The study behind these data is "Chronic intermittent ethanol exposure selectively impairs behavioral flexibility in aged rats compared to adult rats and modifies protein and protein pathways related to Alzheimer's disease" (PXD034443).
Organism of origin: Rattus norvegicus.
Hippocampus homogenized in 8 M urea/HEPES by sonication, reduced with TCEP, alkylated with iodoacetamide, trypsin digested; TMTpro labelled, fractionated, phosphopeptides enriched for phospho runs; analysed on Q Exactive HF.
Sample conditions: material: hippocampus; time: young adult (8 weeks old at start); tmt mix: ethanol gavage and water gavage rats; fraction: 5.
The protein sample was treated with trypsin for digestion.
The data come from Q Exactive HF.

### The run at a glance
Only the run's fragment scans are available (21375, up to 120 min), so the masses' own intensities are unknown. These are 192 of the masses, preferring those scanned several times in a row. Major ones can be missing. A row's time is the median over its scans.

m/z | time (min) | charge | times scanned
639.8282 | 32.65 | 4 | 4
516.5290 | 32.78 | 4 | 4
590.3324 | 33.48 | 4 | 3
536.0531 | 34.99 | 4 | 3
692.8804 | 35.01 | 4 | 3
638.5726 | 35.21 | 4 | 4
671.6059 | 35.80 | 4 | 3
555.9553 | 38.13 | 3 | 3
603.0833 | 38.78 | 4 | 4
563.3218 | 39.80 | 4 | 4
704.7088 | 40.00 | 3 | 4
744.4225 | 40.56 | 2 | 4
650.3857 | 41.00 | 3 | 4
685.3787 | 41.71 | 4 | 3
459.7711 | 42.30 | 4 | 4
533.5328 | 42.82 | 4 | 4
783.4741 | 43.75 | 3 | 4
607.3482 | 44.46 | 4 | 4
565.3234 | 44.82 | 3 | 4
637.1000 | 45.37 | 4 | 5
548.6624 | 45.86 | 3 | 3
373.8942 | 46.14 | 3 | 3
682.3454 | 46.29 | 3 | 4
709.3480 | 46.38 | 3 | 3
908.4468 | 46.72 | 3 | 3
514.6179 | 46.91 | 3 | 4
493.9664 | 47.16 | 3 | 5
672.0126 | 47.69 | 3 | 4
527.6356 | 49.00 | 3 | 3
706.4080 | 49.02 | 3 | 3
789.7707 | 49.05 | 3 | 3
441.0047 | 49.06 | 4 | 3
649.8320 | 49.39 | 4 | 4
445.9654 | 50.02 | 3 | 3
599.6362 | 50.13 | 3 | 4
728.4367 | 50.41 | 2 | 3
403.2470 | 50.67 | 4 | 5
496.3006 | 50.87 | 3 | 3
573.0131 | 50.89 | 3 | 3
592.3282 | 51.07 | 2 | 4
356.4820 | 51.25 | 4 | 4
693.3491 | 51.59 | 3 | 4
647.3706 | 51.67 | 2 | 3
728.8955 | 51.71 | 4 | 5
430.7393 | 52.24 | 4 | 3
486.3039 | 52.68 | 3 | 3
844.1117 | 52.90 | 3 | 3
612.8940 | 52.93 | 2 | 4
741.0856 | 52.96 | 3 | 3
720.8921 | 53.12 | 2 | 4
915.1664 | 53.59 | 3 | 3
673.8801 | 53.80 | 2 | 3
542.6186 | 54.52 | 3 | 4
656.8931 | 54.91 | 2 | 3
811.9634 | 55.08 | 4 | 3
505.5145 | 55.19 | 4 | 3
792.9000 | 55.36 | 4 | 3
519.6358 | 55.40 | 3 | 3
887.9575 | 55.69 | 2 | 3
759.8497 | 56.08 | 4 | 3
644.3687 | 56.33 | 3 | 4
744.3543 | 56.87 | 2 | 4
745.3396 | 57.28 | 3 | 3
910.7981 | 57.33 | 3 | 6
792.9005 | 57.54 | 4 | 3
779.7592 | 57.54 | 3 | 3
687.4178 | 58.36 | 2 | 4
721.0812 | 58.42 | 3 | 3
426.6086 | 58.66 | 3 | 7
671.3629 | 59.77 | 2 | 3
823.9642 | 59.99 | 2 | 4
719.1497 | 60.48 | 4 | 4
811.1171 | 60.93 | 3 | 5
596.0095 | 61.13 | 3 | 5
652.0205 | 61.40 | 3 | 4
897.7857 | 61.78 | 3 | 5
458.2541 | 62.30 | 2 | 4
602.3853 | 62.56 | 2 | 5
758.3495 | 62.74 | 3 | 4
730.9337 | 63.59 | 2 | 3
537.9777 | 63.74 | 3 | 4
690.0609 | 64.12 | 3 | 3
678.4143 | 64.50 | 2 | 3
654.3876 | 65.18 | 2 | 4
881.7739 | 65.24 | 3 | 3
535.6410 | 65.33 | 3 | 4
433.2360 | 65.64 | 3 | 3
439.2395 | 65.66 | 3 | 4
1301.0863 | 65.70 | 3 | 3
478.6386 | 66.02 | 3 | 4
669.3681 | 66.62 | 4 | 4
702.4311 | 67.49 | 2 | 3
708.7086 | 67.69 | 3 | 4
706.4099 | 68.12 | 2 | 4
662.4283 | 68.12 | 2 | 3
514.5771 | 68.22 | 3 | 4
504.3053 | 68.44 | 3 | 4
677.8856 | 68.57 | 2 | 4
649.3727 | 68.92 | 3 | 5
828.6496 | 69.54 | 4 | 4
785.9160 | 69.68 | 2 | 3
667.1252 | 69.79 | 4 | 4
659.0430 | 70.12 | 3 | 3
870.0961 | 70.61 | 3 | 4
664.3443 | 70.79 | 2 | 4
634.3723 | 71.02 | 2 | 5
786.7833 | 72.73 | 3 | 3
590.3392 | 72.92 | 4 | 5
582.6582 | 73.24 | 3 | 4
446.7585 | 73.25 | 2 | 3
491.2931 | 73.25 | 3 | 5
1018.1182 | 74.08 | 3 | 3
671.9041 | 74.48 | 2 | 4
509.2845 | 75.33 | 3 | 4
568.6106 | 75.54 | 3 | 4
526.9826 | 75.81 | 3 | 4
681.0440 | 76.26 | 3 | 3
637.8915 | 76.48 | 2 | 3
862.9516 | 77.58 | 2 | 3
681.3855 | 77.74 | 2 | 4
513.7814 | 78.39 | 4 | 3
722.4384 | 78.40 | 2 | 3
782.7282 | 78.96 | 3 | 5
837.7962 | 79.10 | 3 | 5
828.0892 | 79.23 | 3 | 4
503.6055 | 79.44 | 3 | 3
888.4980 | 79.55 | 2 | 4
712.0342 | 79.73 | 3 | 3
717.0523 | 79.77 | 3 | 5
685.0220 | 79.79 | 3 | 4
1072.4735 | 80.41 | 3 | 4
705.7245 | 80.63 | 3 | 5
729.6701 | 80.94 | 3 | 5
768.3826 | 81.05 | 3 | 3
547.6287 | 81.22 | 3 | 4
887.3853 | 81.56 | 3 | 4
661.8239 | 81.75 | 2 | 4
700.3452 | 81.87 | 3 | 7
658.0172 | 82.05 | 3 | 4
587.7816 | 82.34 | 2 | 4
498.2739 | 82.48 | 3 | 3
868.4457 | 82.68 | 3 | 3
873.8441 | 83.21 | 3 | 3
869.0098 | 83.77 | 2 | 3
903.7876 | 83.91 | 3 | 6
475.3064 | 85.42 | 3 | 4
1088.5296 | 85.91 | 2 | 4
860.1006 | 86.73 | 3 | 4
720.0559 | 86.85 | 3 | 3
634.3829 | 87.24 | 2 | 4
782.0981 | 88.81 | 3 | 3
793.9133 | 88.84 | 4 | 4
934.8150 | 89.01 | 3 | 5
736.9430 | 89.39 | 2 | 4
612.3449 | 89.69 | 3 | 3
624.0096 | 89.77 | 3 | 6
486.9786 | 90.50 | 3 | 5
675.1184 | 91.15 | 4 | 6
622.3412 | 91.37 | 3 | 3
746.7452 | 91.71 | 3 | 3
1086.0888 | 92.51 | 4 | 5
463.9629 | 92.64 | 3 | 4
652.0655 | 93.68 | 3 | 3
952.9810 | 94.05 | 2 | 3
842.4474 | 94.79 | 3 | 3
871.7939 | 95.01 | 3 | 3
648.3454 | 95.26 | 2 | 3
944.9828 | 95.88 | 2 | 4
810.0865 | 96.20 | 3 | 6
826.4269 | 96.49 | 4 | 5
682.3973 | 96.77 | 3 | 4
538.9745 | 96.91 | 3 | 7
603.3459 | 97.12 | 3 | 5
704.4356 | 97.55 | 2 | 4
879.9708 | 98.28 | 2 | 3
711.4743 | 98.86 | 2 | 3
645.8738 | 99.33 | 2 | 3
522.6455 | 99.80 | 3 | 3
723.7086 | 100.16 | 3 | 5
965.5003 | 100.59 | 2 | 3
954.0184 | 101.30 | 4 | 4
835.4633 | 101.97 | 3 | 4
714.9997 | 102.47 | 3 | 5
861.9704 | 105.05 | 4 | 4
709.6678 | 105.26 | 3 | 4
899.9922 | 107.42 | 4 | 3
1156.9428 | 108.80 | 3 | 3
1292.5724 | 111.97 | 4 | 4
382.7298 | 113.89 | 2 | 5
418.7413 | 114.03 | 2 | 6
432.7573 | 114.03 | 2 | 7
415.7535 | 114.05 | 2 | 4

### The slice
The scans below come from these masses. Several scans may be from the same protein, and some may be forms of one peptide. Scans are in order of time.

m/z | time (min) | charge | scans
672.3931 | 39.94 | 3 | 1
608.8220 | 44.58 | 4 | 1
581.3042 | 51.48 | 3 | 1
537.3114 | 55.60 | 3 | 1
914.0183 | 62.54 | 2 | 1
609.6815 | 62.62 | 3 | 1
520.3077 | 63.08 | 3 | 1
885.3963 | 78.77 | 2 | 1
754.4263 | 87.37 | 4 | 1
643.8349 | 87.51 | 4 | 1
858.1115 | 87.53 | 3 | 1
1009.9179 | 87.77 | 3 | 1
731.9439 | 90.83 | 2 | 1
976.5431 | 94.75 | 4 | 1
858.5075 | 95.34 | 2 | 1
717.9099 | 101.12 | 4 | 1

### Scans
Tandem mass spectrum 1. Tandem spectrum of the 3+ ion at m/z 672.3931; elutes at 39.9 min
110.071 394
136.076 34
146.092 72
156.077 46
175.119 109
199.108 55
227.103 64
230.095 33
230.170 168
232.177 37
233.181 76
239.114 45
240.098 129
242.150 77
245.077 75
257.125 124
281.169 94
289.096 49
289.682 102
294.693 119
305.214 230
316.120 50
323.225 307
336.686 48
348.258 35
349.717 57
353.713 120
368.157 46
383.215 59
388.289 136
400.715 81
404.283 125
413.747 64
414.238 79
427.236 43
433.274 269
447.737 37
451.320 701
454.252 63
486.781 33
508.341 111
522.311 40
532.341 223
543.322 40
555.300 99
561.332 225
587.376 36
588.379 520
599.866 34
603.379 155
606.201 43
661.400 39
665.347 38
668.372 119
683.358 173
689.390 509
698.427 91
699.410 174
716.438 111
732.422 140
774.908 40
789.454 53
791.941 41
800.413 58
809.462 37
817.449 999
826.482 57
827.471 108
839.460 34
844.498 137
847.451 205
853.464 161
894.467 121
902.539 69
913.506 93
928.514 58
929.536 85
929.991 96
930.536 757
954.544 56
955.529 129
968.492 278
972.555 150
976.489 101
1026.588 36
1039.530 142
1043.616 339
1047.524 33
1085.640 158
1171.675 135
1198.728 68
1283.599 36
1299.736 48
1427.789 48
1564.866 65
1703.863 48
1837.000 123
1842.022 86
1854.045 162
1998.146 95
Assignment: (tmtpro)-QQQQLLQQQHK(tmtpro)
P(correct): 50%
Lower-ranked matches: (tmtpro)-QQQQLIQQQHK(tmtpro) 50%
Mass alone cannot separate the I and L versions.
Protein: Transcription factor SOX-5 (Sox5, F1M8W4) (or a close relative)
Ions assigned for the leading candidate:
  110.07 Imm-H
  242.15 internal QL
  257.13 internal QQ
  294.69 y2++
  305.21 intact tag
  414.24 y4-NH3++
  433.27 b1+
  451.32 y1+
  486.78 y5++
  543.32 y6++
  561.33 b2+
  588.38 y2+
  599.87 y7++
  661.40 a3+
  689.39 b3+
  698.43 y3-H2O+
  699.41 y3-NH3+
  716.44 y3+
  789.45 a4+
  817.45 b4+
  826.48 y4-H2O+
  827.47 y4-NH3+
  844.50 y4+
  902.54 a5+
  913.51 b5-NH3+
  930.54 b5+
  955.53 y5-NH3+
  972.56 y5+
  1026.59 b6-NH3+
  1043.62 b6+
  1085.64 y6+
  1171.68 b7+
  1198.73 y7+
  1299.74 b8+
  1427.79 b9+
  1564.87 b10+

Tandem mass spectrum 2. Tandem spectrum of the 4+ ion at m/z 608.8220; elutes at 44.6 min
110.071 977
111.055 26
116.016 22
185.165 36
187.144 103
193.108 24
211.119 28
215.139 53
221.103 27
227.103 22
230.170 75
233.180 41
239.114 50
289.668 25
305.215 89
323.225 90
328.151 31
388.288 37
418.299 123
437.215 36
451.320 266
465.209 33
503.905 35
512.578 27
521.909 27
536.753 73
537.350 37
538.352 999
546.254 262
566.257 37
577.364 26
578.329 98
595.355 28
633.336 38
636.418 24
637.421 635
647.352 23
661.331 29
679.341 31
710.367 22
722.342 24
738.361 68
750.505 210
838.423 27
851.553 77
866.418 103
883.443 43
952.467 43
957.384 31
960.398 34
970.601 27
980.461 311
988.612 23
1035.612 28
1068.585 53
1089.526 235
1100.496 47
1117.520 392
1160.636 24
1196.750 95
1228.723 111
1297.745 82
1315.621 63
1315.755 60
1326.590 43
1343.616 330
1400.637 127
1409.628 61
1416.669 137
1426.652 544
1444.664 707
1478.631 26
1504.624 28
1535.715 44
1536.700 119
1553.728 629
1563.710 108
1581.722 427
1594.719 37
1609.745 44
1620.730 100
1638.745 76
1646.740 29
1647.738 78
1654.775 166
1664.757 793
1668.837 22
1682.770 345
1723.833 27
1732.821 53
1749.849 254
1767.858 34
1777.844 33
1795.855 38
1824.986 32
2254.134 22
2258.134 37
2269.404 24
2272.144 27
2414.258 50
Assignment: (tmtpro)-LC(cam)C(cam)QNHPETHTLVSK(tmtpro)
P(correct): 99%
Lower-ranked matches: none
Protein: NFX1-type zinc finger-containing protein 1 (Znfx1, Q7TP99)
Ions assigned:
  110.07 Imm-H
  187.14 internal TL-CO
  211.12 internal TH-CO
  215.14 internal TL
  221.10 internal TH-H2O
  227.10 internal PE
  239.11 internal TH
  305.22 intact tag
  328.15 internal PET
  418.30 b1+
  451.32 y1+
  465.21 internal HPET
  538.35 y2+
  566.26 internal PETHT
  578.33 b2+
  637.42 y3+
  679.34 internal PETHTL
  710.37 a3+
  738.36 b3+
  750.51 y4+
  838.42 a4+
  851.55 y5+
  866.42 b4+
  952.47 a5+
  970.60 y6-H2O+
  980.46 b5+
  988.61 y6+
  1089.53 a6+
  1100.50 b6-NH3+
  1117.52 b6+
  1297.75 y9-H2O+
  1315.62 a8+
  1315.76 y9+
  1326.59 b8-NH3+
  1343.62 b8+
  1416.67 a9+
  1426.65 b9-H2O+
  1444.66 b9+
  1553.73 a10+
  1563.71 b10-H2O+
  1581.72 b10+
  1654.78 a11+
  1664.76 b11-H2O+
  1682.77 b11+
  1767.86 a12+
  1777.84 b12-H2O+
  1795.86 b12+

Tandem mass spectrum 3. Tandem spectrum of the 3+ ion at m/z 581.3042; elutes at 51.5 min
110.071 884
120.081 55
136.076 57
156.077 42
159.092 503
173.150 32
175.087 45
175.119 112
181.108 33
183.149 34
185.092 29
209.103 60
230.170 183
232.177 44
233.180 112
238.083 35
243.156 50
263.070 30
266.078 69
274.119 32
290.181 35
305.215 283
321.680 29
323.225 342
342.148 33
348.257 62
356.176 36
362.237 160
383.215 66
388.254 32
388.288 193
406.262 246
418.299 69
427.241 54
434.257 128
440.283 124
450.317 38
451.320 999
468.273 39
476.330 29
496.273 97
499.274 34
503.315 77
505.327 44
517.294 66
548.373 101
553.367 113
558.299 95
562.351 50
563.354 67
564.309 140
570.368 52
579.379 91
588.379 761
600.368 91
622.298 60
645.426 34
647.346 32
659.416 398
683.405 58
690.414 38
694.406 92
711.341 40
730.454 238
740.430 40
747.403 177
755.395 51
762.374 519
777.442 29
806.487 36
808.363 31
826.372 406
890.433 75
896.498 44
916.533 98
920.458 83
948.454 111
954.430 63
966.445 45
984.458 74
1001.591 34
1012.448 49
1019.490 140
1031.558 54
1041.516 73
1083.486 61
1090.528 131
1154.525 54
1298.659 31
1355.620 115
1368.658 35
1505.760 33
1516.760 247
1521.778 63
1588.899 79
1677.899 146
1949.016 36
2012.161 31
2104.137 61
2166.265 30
Assignment: (tmtpro)-GW(ox)M(ox)DWAAHK(tmtpro)
P(correct): 90%
Lower-ranked matches: none
Protein: Protein NDRG2 (Ndrg2, Q8VBU2)
Ions assigned:
  110.07 Imm-H
  159.09 Imm-W
  181.11 internal AH-CO
  209.10 internal AH
  263.07 internal M(ox)D
  305.22 intact tag
  362.24 b1+
  451.32 y1+
  564.31 b2+
  570.37 y2-H2O+
  588.38 y2+
  647.35 b3-CH4SO+
  659.42 y3+
  711.34 b3+
  730.45 y4+
  762.37 b4-CH4SO+
  808.36 b4-H2O+
  826.37 b4+
  916.53 y5+
  948.45 b5-CH4SO+
  984.46 a5+
  1012.45 b5+
  1019.49 b6-CH4SO+
  1031.56 y6+
  1083.49 b6+
  1090.53 b7-CH4SO+
  1154.53 b7+

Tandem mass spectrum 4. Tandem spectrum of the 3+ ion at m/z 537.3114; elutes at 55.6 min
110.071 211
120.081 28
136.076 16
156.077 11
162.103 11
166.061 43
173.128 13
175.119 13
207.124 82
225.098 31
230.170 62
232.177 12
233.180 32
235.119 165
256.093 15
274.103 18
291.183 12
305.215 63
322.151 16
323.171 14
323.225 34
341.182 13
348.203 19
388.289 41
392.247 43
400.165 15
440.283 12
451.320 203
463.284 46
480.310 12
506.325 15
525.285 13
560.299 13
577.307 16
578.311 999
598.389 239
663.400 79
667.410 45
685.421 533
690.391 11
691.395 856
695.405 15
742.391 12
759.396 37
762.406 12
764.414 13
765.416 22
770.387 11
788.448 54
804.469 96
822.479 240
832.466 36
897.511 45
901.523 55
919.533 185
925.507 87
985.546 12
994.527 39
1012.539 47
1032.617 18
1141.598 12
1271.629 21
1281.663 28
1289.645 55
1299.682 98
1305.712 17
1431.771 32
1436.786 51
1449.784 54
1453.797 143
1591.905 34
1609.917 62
Assignment: (tmtpro)-SADLPHSFK(tmtpro)
P(correct): 99%
Lower-ranked matches: none
Protein: FYVE, RhoGEF and PH domain-containing protein 4 (Fgd4, O88387)
Ions assigned:
  110.07 Imm-H
  120.08 Imm-F
  207.12 internal PH-CO
  225.10 internal HS
  235.12 internal PH
  291.18 y2-NH3++
  305.22 intact tag
  322.15 internal PHS
  348.20 internal LPH
  392.25 b1+
  451.32 y1+
  463.28 b2+
  560.30 b3-H2O+
  578.31 b3+
  598.39 y2+
  663.40 a4+
  667.41 y3-H2O+
  685.42 y3+
  691.40 b4+
  788.45 b5+
  804.47 y4-H2O+
  822.48 y4+
  897.51 a6+
  901.52 y5-H2O+
  919.53 y5+
  925.51 b6+
  994.53 b7-H2O+
  1012.54 b7+
  1032.62 y6+
  1141.60 b8-H2O+
  1609.92 prec+

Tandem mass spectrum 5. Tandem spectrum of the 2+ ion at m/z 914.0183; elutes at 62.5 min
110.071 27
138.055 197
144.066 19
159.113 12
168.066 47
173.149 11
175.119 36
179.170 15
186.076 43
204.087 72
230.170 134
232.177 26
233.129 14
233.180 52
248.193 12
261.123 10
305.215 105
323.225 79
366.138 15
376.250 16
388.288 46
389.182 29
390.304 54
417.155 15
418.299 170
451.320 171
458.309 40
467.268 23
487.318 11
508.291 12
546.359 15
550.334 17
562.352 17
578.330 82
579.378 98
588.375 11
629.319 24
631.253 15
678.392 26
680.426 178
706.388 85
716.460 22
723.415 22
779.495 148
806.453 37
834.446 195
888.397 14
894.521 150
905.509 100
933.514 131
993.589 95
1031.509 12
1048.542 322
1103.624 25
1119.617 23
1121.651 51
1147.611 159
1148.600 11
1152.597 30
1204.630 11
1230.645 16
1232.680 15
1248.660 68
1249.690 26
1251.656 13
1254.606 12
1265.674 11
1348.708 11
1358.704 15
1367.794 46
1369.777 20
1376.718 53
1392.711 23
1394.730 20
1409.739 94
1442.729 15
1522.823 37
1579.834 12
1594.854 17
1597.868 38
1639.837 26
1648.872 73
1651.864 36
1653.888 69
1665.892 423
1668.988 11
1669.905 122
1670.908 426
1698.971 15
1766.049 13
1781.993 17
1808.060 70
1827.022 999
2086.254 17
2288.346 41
Assignment: (tmtpro)-LC(cam)QQVDVTQK(tmtpro)
P(correct): 99%
Lower-ranked matches: none
Protein: Mitofusin-1 (Mfn1, Q8R4Z9)
Ions assigned:
  305.22 intact tag
  390.30 a1+
  417.16 internal C(cam)QQ
  418.30 b1+
  451.32 y1+
  550.33 a2+
  562.35 y2-NH3+
  578.33 b2+
  579.38 y2+
  678.39 a3+
  680.43 y3+
  706.39 b3+
  779.50 y4+
  806.45 a4+
  834.45 b4+
  894.52 y5+
  905.51 prec-NH3++
  933.51 b5+
  993.59 y6+
  1031.51 b6-NH3+
  1048.54 b6+
  1119.62 a7+
  1121.65 y7+
  1147.61 b7+
  1230.65 b8-H2O+
  1232.68 y8-NH3+
  1248.66 b8+
  1358.70 b9-H2O+
  1376.72 b9+
  1392.71 y9-NH3+
  1409.74 y9+
  1827.02 prec+

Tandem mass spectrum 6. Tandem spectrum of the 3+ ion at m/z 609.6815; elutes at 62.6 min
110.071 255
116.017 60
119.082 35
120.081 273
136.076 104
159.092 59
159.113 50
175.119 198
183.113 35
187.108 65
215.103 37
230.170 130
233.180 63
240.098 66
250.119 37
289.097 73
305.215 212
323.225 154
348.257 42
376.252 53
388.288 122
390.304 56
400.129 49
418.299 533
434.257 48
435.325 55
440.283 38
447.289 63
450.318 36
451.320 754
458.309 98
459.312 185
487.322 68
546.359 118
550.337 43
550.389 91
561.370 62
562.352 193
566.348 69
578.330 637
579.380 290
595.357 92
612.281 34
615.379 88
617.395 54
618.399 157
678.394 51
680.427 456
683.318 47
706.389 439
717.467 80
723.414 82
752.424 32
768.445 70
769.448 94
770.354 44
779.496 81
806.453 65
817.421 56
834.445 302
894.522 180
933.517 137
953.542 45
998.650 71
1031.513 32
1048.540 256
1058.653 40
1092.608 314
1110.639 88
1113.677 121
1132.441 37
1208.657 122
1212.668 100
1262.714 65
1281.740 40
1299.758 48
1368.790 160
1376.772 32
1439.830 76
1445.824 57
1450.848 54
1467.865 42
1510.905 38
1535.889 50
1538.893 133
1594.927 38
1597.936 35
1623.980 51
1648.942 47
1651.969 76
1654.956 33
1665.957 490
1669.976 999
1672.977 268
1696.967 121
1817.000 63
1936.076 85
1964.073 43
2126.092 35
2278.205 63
Same neutral mass as scan 5, at another charge and at about the same time. The peaks in common include that scan's b4+, b5+, b6+, y1+, y2+, y3+, y4+ and y5+.
Assignment: (tmtpro)-LC(cam)QQVDVTQK(tmtpro)
P(correct): 99%
Lower-ranked matches: none
Protein: Mitofusin-1 (Mfn1, Q8R4Z9)
Ions assigned:
  305.22 intact tag
  390.30 a1+
  418.30 b1+
  451.32 y1+
  550.34 a2+
  561.37 y2-H2O+
  562.35 y2-NH3+
  578.33 b2+
  579.38 y2+
  678.39 a3+
  680.43 y3+
  706.39 b3+
  779.50 y4+
  806.45 a4+
  817.42 b4-NH3+
  834.45 b4+
  894.52 y5+
  933.52 b5+
  1031.51 b6-NH3+
  1048.54 b6+
Likely also present: (tmtpro)-AAVAVPSRPPDAVLR (3+, m/z 608.37): y1+ 175.12, b2+ 447.29, y4+ 458.31, b3+ 546.36, b4+ 617.40, b13+ 1535.89

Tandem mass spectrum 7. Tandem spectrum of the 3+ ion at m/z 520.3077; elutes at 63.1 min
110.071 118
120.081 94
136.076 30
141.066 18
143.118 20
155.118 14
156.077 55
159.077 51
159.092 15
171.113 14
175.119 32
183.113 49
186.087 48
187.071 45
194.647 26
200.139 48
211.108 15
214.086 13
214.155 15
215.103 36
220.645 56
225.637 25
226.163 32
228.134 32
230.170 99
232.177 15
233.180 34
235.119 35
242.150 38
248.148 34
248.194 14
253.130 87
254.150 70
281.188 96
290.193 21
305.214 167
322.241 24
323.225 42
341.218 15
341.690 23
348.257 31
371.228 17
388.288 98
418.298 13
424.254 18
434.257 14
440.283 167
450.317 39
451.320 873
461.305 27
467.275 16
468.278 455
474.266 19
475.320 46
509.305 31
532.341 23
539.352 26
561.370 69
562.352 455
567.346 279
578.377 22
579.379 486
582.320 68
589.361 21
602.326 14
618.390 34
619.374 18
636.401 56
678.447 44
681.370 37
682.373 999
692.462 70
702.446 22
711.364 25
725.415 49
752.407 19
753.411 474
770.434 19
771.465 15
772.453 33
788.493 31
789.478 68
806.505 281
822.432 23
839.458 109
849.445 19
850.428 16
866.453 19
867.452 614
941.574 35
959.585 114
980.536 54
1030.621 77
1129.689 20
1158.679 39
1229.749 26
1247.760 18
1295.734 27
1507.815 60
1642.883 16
Assignment: (tmtpro)-YVDANLQK(tmtpro)
P(correct): 99%
Lower-ranked matches: none
Protein: Mortality factor 4-like protein 1 (Morf4l1, Q6AYU1)
Ions assigned:
  136.08 Imm-Y
  159.08 internal DA-CO
  186.09 internal AN
  187.07 internal DA
  200.14 internal NL-CO
  214.16 internal LQ-CO
  215.10 internal VD
  226.16 y1++
  228.13 internal NL
  242.15 internal LQ
  290.19 y2++
  305.21 intact tag
  440.28 a1+
  451.32 y1+
  468.28 b1+
  539.35 a2+
  561.37 y2-H2O+
  562.35 y2-NH3+
  567.35 b2+
  579.38 y2+
  682.37 b3+
  692.46 y3+
  725.42 a4+
  753.41 b4+
  788.49 y4-H2O+
  789.48 y4-NH3+
  806.51 y4+
  839.46 a5+
  849.45 b5-H2O+
  850.43 b5-NH3+
  867.45 b5+
  980.54 b6+

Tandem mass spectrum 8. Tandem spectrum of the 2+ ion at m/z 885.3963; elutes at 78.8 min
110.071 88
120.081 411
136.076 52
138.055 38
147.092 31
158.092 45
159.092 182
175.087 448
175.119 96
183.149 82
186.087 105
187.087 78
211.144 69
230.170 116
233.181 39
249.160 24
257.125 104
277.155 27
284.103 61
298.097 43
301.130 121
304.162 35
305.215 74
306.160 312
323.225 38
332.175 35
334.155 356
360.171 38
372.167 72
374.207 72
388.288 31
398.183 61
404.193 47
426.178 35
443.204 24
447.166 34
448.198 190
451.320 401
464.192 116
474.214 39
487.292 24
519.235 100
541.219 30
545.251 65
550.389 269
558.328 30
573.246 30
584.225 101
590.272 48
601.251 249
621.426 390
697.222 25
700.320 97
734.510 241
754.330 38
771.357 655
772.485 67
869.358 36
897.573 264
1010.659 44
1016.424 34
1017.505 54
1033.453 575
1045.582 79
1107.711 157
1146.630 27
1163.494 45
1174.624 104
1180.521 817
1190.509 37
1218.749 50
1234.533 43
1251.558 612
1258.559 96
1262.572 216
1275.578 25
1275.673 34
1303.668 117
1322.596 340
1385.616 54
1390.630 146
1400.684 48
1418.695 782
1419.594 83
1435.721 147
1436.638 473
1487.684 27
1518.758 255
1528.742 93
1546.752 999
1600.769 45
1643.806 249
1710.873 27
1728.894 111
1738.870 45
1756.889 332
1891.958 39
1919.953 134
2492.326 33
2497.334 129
Assignment: FWNAAFFDAVHC(cam)ER
P(correct): 99%
Lower-ranked matches: none
Protein: SBF1/SBF2 domain-containing protein (6430548M08Rikl, A6IZL7)
Ions assigned:
  110.07 Imm-H
  120.08 Imm-F
  158.09 y1-NH3+
  159.09 Imm-W
  175.12 y1+
  186.09 internal NA
  257.13 internal NAA
  298.10 internal HC(cam)
  301.13 internal WN
  304.16 y2+
  306.16 a2+
  334.16 b2+
  372.17 internal WNA
  404.19 internal NAAF
  443.20 internal WNAA
  447.17 y3-NH3+
  448.20 b3+
  464.19 y3+
  519.24 b4+
  573.25 b5-NH3+
  584.23 y4-NH3+
  590.27 b5+
  601.25 y4+
  700.32 y5+
  754.33 y6-NH3+
  771.36 y6+
  869.36 y7-NH3+
  1016.42 y8-NH3+
  1033.45 y8+
  1163.49 y9-NH3+
  1180.52 y9+
  1234.53 y10-NH3+
  1251.56 y10+
  1322.60 y11+
  1436.64 y12+

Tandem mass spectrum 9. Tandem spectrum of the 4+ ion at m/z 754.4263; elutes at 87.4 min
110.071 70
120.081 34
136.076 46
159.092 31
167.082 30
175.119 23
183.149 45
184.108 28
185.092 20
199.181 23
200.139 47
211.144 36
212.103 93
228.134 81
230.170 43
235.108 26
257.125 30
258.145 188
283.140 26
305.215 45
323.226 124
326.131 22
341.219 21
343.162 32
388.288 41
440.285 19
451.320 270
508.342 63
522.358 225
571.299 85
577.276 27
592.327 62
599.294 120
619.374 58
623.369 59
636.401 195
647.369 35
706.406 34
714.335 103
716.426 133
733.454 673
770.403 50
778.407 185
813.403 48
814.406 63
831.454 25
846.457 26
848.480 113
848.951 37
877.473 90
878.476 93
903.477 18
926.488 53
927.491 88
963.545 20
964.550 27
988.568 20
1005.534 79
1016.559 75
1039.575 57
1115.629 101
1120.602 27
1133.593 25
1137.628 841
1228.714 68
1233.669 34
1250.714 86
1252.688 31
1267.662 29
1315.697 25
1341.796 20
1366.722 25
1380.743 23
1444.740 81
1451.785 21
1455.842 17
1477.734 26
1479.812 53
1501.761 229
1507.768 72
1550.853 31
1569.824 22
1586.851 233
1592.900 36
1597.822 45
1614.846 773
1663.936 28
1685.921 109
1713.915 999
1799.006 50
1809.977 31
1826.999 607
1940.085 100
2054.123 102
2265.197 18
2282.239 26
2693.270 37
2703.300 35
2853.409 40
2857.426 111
Assignment: (tmtpro)-YALNHPDTVEGLVLINIDPNAK(tmtpro)
P(correct): 99%
Lower-ranked matches: none
Protein: Protein NDRG2 (Ndrg2, Q8VBU2)
Ions assigned:
  110.07 Imm-H
  136.08 Imm-Y
  184.11 internal PN-CO
  200.14 internal LN-CO
  212.10 internal PN
  228.13 internal LN
  283.14 internal PNA
  305.22 intact tag
  341.22 internal LIN
  343.16 internal NID
  440.29 a1+
  451.32 y1+
  522.36 y2+
  619.37 y3-NH3+
  636.40 y3+
  716.43 y4-NH3+
  733.45 y4+
  831.45 y5-NH3+
  848.48 y5+
  848.95 b13-NH3++
  1315.70 b9+
  1444.74 b10+
  1501.76 b11+
  1586.85 a12+
  1597.82 b12-NH3+
  1614.85 b12+
  1685.92 a13+
  1713.92 b13+
  1799.01 a14+
  1809.98 b14-NH3+
  1827.00 b14+
  1940.09 b15+
  2054.12 b16+
  2265.20 b18-NH3+
  2282.24 b18+

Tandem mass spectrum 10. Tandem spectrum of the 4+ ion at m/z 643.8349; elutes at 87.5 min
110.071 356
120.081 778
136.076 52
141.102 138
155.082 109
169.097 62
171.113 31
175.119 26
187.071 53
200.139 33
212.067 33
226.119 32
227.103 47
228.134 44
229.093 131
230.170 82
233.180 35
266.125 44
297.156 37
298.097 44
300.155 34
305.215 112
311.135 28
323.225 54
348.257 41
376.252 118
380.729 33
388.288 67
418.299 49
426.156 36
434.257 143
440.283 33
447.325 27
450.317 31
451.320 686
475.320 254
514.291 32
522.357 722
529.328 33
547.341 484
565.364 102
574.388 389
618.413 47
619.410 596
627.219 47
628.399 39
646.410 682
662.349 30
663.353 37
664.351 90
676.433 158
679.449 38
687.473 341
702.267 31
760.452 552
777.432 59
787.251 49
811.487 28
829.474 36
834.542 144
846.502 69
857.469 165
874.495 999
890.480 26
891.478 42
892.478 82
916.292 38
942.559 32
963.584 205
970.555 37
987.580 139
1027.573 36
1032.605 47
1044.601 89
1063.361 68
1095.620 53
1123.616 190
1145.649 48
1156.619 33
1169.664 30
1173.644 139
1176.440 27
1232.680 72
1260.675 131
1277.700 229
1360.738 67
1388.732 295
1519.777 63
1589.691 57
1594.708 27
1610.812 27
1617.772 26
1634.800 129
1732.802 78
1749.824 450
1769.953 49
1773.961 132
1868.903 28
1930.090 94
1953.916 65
Assignment: (tmtpro)-AVVLFEC(cam)HQMDDFGPAK(tmtpro)
P(correct): 99%
Lower-ranked matches: none
Protein: SBF1/SBF2 domain-containing protein (6430548M08Rikl, A6IZL7)
Ions assigned:
  110.07 Imm-H
  120.08 Imm-F
  141.10 internal PA-CO
  155.08 internal GP
  169.10 internal PA
  226.12 internal GPA
  266.13 internal HQ
  298.10 internal C(cam)H
  305.22 intact tag
  348.26 a1+
  376.25 b1+
  426.16 internal C(cam)HQ
  447.33 a2+
  451.32 y1+
  475.32 b2+
  522.36 y2+
  574.39 b3+
  619.41 y3+
  676.43 y4+
  687.47 b4+
  834.54 b5+
  963.58 b6+
  1095.62 a7+
  1123.62 b7+
  1232.68 a8+
  1260.68 b8+
  1360.74 a9+
  1388.73 b9+
  1519.78 b10+
  1617.77 b11-NH3+
  1634.80 b11+
  1732.80 b12-NH3+
  1749.82 b12+
  1953.92 b14+

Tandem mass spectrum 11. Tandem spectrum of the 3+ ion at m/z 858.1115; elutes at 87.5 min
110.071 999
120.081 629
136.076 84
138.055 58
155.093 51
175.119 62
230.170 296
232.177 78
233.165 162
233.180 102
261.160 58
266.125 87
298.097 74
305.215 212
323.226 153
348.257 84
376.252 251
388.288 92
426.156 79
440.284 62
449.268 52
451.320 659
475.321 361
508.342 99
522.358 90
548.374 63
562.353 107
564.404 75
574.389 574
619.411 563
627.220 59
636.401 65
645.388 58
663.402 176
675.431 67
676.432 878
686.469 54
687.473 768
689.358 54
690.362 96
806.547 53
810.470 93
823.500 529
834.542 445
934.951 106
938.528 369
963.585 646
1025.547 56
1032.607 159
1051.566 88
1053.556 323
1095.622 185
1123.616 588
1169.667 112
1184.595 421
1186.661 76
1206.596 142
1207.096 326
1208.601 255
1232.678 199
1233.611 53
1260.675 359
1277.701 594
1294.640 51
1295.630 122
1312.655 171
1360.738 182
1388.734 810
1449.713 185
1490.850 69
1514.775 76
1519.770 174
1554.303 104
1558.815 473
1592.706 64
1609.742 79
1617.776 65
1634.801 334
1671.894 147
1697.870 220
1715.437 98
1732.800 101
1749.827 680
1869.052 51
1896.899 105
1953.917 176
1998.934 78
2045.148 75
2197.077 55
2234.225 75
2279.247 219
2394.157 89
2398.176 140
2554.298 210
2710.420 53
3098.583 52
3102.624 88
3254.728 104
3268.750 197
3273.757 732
Same neutral mass as scan 10, at another charge and at about the same time. Recurring here: that scan's b10+, b11+, b12+, b14+, y1+, y2+, y3+ and y4+.
Assignment: (tmtpro)-AVVLFEC(cam)HQMDDFGPAK(tmtpro)
P(correct): 99%
Lower-ranked matches: none
Protein: SBF1/SBF2 domain-containing protein (6430548M08Rikl, A6IZL7)
Ions assigned:
  110.07 Imm-H
  120.08 Imm-F
  233.17 internal LF-CO
  261.16 internal LF
  266.13 internal HQ
  298.10 internal C(cam)H
  305.22 intact tag
  348.26 a1+
  376.25 b1+
  426.16 internal C(cam)HQ
  451.32 y1+
  475.32 b2+
  522.36 y2+
  574.39 b3+
  619.41 y3+
  676.43 y4+
  687.47 b4+
  806.55 a5+
  823.50 y5+
  834.54 b5+
  938.53 y6+
  963.59 b6+
  1053.56 y7+
  1095.62 a7+
  1123.62 b7+
  1184.60 y8+
  1232.68 a8+
  1260.68 b8+
  1294.64 y9-H2O+
  1295.63 y9-NH3+
  1312.66 y9+
  1360.74 a9+
  1388.73 b9+
  1449.71 y10+
  1519.77 b10+
  1592.71 y11-NH3+
  1609.74 y11+
  1617.78 b11-NH3+
  1634.80 b11+
  1732.80 b12-NH3+
  1749.83 b12+
  1896.90 b13+
  1953.92 b14+
  1998.93 y14+
  2197.08 y16+

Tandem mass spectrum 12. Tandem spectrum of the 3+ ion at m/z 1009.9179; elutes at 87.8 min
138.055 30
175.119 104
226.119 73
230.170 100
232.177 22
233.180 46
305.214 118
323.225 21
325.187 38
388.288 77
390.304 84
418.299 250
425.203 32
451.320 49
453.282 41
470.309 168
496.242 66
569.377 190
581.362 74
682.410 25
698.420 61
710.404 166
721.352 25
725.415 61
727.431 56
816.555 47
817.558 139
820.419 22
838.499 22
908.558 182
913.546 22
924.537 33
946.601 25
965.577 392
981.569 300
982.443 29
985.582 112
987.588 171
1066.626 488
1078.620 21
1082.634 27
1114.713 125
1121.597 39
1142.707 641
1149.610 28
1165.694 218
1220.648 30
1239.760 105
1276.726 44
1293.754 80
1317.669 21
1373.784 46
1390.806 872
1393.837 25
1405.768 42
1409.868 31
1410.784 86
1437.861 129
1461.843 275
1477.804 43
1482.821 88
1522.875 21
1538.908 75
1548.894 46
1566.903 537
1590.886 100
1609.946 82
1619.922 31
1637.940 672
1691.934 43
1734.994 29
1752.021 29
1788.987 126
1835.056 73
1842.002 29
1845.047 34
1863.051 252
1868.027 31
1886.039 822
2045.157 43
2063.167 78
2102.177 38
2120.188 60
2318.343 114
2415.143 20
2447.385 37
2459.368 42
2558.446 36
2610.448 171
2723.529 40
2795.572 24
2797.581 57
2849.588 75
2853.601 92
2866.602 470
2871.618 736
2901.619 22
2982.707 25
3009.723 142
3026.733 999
Assignment: (tmtpro)-IYEK(tmtpro)PPTEAPQVTGPIEVPVVR
P(correct): 99%
Lower-ranked matches: none
Protein: Cysteine-rich protein 2 (Crip2, P36201)
Ions assigned:
  175.12 y1+
  226.12 internal PQ
  305.21 intact tag
  325.19 internal PQV
  390.30 a1+
  418.30 b1+
  425.20 internal PPTE
  453.28 y4-NH3+
  470.31 y4+
  496.24 internal PPTEA
  569.38 y5+
  581.36 b2+
  682.41 a3+
  698.42 y6+
  710.40 b3+
  725.42 internal YEK(tmtpro)
  908.56 y8+
  965.58 y9+
  981.57 b12++
  1066.63 y10+
  1114.71 a4+
  1142.71 b4+
  1165.69 y11+
  1239.76 b5+
  1276.73 y12-NH3+
  1293.75 y12+
  1373.78 y13-NH3+
  1390.81 y13+
  1409.87 a7+
  1437.86 b7+
  1461.84 y14+
  1538.91 a8+
  1548.89 b8-H2O+
  1566.90 b8+
  1590.89 y15+
  1609.95 a9+
  1619.92 b9-H2O+
  1637.94 b9+
  1691.93 y16+
  1734.99 b10+
  1788.99 y17+
  1835.06 a11+
  1845.05 b11-H2O+
  1863.05 b11+
  1868.03 y18-H2O+
  1886.04 y18+
  2045.16 b13-H2O+
  2063.17 b13+
  2102.18 b14-H2O+
  2120.19 b14+
  2318.34 y19+
  2447.39 y20+
  2459.37 b17+
  2558.45 b18+
  2610.45 y21+

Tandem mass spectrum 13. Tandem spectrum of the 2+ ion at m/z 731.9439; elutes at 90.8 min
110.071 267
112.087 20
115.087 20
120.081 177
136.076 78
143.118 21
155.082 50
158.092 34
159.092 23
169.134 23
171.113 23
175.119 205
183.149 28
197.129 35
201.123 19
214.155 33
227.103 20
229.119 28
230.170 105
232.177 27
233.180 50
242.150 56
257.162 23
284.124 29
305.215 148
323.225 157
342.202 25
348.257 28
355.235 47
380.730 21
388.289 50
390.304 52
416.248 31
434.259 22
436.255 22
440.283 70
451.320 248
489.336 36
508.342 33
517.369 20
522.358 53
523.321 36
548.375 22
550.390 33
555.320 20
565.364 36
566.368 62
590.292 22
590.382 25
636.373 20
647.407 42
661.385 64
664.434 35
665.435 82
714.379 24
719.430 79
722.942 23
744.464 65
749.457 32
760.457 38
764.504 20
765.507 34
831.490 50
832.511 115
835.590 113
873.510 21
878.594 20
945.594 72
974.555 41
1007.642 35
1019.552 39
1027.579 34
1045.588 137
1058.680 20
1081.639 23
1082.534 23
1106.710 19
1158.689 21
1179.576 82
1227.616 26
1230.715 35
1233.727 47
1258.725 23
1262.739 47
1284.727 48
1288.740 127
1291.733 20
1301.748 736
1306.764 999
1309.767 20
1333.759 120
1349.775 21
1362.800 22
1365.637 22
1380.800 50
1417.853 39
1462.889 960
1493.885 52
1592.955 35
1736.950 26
Assignment: (tmtpro)-IATELLLTER
P(correct): 90%
Lower-ranked matches: none
Protein: FYVE, RhoGEF and PH domain-containing protein 4 (Fgd4, O88387)
Ions assigned:
  112.09 Imm-R-NH3
  158.09 y1-NH3+
  175.12 y1+
  305.22 intact tag
  390.30 a1+
  489.34 b2+
  590.38 b3+
  719.43 b4+
  722.94 prec-H2O++
  744.46 y6+
  832.51 b5+
  873.51 y7+
  945.59 b6+
  974.56 y8+
  1027.58 y9-H2O+
  1045.59 y9+
  1058.68 b7+
  1462.89 prec+

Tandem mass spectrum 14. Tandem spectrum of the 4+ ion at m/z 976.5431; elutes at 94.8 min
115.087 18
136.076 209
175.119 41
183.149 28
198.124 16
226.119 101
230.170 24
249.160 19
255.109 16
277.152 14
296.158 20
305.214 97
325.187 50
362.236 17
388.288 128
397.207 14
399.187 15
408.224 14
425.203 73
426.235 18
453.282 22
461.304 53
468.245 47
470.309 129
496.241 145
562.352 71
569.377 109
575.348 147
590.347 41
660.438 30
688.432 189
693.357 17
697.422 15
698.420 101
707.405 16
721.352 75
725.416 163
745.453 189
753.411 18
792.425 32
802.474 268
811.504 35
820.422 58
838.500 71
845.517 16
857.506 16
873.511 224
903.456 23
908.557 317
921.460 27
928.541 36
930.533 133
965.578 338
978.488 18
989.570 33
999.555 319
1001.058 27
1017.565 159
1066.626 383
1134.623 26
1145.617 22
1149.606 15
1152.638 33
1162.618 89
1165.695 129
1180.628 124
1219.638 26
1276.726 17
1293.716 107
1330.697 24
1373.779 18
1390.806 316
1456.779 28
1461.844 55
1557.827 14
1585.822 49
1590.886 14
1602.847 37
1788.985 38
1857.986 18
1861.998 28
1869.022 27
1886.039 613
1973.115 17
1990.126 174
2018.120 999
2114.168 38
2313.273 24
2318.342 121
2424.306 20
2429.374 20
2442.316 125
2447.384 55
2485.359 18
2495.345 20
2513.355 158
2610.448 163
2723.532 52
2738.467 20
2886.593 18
Compared with scan 12, this peptide measures about 875.41 Da heavier. Shared peaks include that scan's y11+, y13+, y14+, y15+, y17+, y18+, y19+ and y20+. Shifted by that mass: that scan's b1+ to 1293.72 (b11+ here), b2+ to 1456.78 (b12+ here), b3+ to 1585.82 (b13+ here), b4+ to 2018.12 (b14+ here), b7+ to 2313.27 (b17+ here).
Assignment: (tmtpro)-GVNIGGAGSYIYEK(tmtpro)PPTEAPQVTGPIEVPVVR
P(correct): 99%
Lower-ranked matches: none
Protein: Cysteine-rich protein 2 (Crip2, P36201)
Ions assigned:
  136.08 Imm-Y
  175.12 y1+
  198.12 internal PQ-CO
  226.12 internal PQ
  296.16 internal PPT
  305.21 intact tag
  325.19 internal PQV
  362.24 b1+
  397.21 internal GPIE
  399.19 internal PTEA
  425.20 internal PPTE
  426.24 internal PQVT
  453.28 y4-NH3+
  461.30 b2+
  470.31 y4+
  496.24 internal PPTEA
  562.35 internal EK(tmtpro)
  569.38 y5+
  575.35 b3+
  660.44 a4+
  688.43 b4+
  698.42 y6+
  707.41 internal YEK(tmtpro)-H2O
  725.42 internal YEK(tmtpro)
  745.45 b5+
  802.47 b6+
  811.50 y7+
  838.50 internal IYEK(tmtpro)
  845.52 a7+
  873.51 b7+
  908.56 y8+
  930.53 b8+
  965.58 y9+
  989.57 a9+
  999.56 b9-H2O+
  1001.06 b14-NH3++
  1017.57 b9+
  1066.63 y10+
  1152.64 a10+
  1162.62 b10-H2O+
  1165.70 y11+
  1180.63 b10+
  1276.73 y12-NH3+
  1293.72 b11+
  1373.78 y13-NH3+
  1390.81 y13+
  1456.78 b12+
  1461.84 y14+
  1557.83 a13+
  1585.82 b13+
  1590.89 y15+
  1788.99 y17+
  1869.02 y18-NH3+
  1886.04 y18+
  1990.13 a14+
  2018.12 b14+
  2313.27 b17+
  2318.34 y19+
  2424.31 b18-H2O+
  2429.37 y20-H2O+
  2442.32 b18+
  2447.38 y20+
  2485.36 a19+
  2495.35 b19-H2O+
  2513.36 b19+
  2723.53 y22+
  2738.47 b21+
  2886.59 y23+

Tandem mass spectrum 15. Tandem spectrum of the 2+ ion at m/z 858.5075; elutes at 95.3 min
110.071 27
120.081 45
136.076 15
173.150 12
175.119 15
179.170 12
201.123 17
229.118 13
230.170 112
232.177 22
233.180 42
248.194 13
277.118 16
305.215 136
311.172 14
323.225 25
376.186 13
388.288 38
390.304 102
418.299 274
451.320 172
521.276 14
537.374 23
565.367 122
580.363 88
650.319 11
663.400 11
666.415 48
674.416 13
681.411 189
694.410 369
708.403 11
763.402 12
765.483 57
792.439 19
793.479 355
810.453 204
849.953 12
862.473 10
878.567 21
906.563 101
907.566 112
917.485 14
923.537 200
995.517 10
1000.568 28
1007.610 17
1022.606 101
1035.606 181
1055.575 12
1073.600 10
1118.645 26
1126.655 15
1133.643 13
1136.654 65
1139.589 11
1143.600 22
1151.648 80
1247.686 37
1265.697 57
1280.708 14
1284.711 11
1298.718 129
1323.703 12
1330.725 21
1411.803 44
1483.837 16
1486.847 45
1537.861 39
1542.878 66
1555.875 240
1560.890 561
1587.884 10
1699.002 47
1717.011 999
Assignment: (tmtpro)-LFEVIETEK(tmtpro)
P(correct): 99%
Lower-ranked matches: none
Protein: Serine/threonine-protein kinase MARK2 (Mark2, O08679) (or a close relative)
Ions assigned:
  120.08 Imm-F
  201.12 internal EV-CO
  229.12 internal EV
  277.12 internal FE
  305.22 intact tag
  376.19 internal FEV
  390.30 a1+
  418.30 b1+
  451.32 y1+
  537.37 a2+
  565.37 b2+
  580.36 y2+
  663.40 y3-H2O+
  666.42 a3+
  681.41 y3+
  694.41 b3+
  765.48 a4+
  792.44 y4-H2O+
  793.48 b4+
  810.45 y4+
  878.57 a5+
  906.56 b5+
  907.57 b5+ 13C
  923.54 y5+
  1007.61 a6+
  1022.61 y6+
  1035.61 b6+
  1118.65 b7-H2O+
  1133.64 y7-H2O+
  1136.65 b7+
  1151.65 y7+
  1247.69 b8-H2O+
  1265.70 b8+
  1280.71 y8-H2O+
  1298.72 y8+

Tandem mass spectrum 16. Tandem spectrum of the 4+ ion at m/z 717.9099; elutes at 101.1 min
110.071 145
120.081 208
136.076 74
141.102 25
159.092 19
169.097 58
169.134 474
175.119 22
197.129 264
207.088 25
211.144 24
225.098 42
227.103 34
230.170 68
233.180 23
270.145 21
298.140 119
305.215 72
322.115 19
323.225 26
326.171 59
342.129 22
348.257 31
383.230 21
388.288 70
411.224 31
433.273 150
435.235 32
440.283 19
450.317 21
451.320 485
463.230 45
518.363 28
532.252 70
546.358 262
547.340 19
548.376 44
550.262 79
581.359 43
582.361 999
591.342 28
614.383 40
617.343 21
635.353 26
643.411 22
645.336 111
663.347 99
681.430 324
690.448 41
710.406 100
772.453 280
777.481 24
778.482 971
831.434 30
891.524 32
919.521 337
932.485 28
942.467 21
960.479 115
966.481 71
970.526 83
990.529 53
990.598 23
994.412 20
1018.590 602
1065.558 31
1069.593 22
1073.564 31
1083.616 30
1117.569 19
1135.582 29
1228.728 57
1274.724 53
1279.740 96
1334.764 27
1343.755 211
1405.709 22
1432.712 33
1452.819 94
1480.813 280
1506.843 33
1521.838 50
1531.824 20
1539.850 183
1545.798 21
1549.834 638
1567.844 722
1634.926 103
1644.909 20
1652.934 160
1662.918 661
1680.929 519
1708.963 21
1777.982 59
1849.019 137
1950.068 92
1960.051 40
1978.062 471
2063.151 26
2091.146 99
Assignment: (tmtpro)-QLPEFVPLDHSIPAEIPVMK(tmtpro)
P(correct): 99%
Lower-ranked matches: none
Protein: Mitochondrial ribosomal protein S30 (Mrps30, A0A8I6AUY4)
Ions assigned:
  110.07 Imm-H
  120.08 Imm-F
  141.10 internal PA-CO
  169.10 internal PA
  169.13 internal VP-CO
  197.13 internal VP
  207.09 internal HS-H2O
  211.14 internal LP
  225.10 internal HS
  227.10 internal PE
  298.14 internal PAE
  305.22 intact tag
  326.17 internal PLD
  411.22 internal IPAE
  433.27 b1+
  435.24 internal HSIP
  451.32 y1+
  463.23 internal PLDH
  518.36 a2+
  546.36 b2+
  550.26 internal PLDHS
  582.36 y2+
  643.41 b3+
  663.35 internal PLDHSI
  681.43 y3+
  772.45 b4+
  778.48 y4+
  891.52 a5+
  919.52 b5+
  990.60 a6+
  1018.59 b6+
  1228.73 b8+
  1343.76 b9+
  1452.82 a10+
  1480.81 b10+
  1539.85 a11+
  1549.83 b11-H2O+
  1567.84 b11+
  1652.93 a12+
  1662.92 b12-H2O+
  1680.93 b12+
  1777.98 b13+
  1849.02 b14+
  1950.07 a15+
  1960.05 b15-H2O+
  1978.06 b15+
  2063.15 a16+
  2091.15 b16+

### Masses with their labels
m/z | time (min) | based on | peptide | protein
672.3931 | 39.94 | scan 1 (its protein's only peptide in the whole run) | (tmtpro)-QQQQLLQQQHK(tmtpro) (I or L uncertain) | Sox5 (or a close relative) (rests on one peptide)
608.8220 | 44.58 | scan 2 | (tmtpro)-LC(cam)C(cam)QNHPETHTLVSK(tmtpro) | Znfx1
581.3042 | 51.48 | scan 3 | (tmtpro)-GW(ox)M(ox)DWAAHK(tmtpro) | Ndrg2
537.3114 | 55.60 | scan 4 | (tmtpro)-SADLPHSFK(tmtpro) | Fgd4
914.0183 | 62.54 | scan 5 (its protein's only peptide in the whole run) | (tmtpro)-LC(cam)QQVDVTQK(tmtpro) | Mfn1 (rests on one peptide)
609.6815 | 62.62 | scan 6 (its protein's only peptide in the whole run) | (tmtpro)-LC(cam)QQVDVTQK(tmtpro) | Mfn1 (rests on one peptide)
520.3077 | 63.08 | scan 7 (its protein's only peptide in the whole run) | (tmtpro)-YVDANLQK(tmtpro) | Morf4l1 (rests on one peptide)
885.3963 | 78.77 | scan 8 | FWNAAFFDAVHC(cam)ER | SBF1/SBF2 domain-containing protein (A6IZL7)
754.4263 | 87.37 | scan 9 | (tmtpro)-YALNHPDTVEGLVLINIDPNAK(tmtpro) | Ndrg2
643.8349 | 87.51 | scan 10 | (tmtpro)-AVVLFEC(cam)HQMDDFGPAK(tmtpro) | SBF1/SBF2 domain-containing protein (A6IZL7)
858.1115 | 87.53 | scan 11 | (tmtpro)-AVVLFEC(cam)HQMDDFGPAK(tmtpro) | SBF1/SBF2 domain-containing protein (A6IZL7)
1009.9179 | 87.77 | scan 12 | (tmtpro)-IYEK(tmtpro)PPTEAPQVTGPIEVPVVR | Crip2
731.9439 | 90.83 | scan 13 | (tmtpro)-IATELLLTER | Fgd4
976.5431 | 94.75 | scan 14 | (tmtpro)-GVNIGGAGSYIYEK(tmtpro)PPTEAPQVTGPIEVPVVR | Crip2
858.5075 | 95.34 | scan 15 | (tmtpro)-LFEVIETEK(tmtpro) | Mark2 (or a close relative)
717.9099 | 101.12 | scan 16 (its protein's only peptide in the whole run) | (tmtpro)-QLPEFVPLDHSIPAEIPVMK(tmtpro) | Mrps30 (rests on one peptide)

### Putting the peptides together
- Scans 3 and 9: 2 peptides of Protein NDRG2 (Ndrg2, Q8VBU2). These scans cover residues 155-185 of its 371 residues.
- Scans 4 and 13: 2 peptides of FYVE, RhoGEF and PH domain-containing protein 4 (Fgd4, O88387). These scans cover residues 210-219 and 702-710 of its 766 residues.
- Scans 8, 10 and 11: 2 peptides of SBF1/SBF2 domain-containing protein (6430548M08Rikl, A6IZL7). These scans cover residues 163-179 and 302-315 of its 407 residues.
- Scans 12 and 14: 2 peptides of Cysteine-rich protein 2 (Crip2, P36201). These scans cover residues 66-97 of its 208 residues.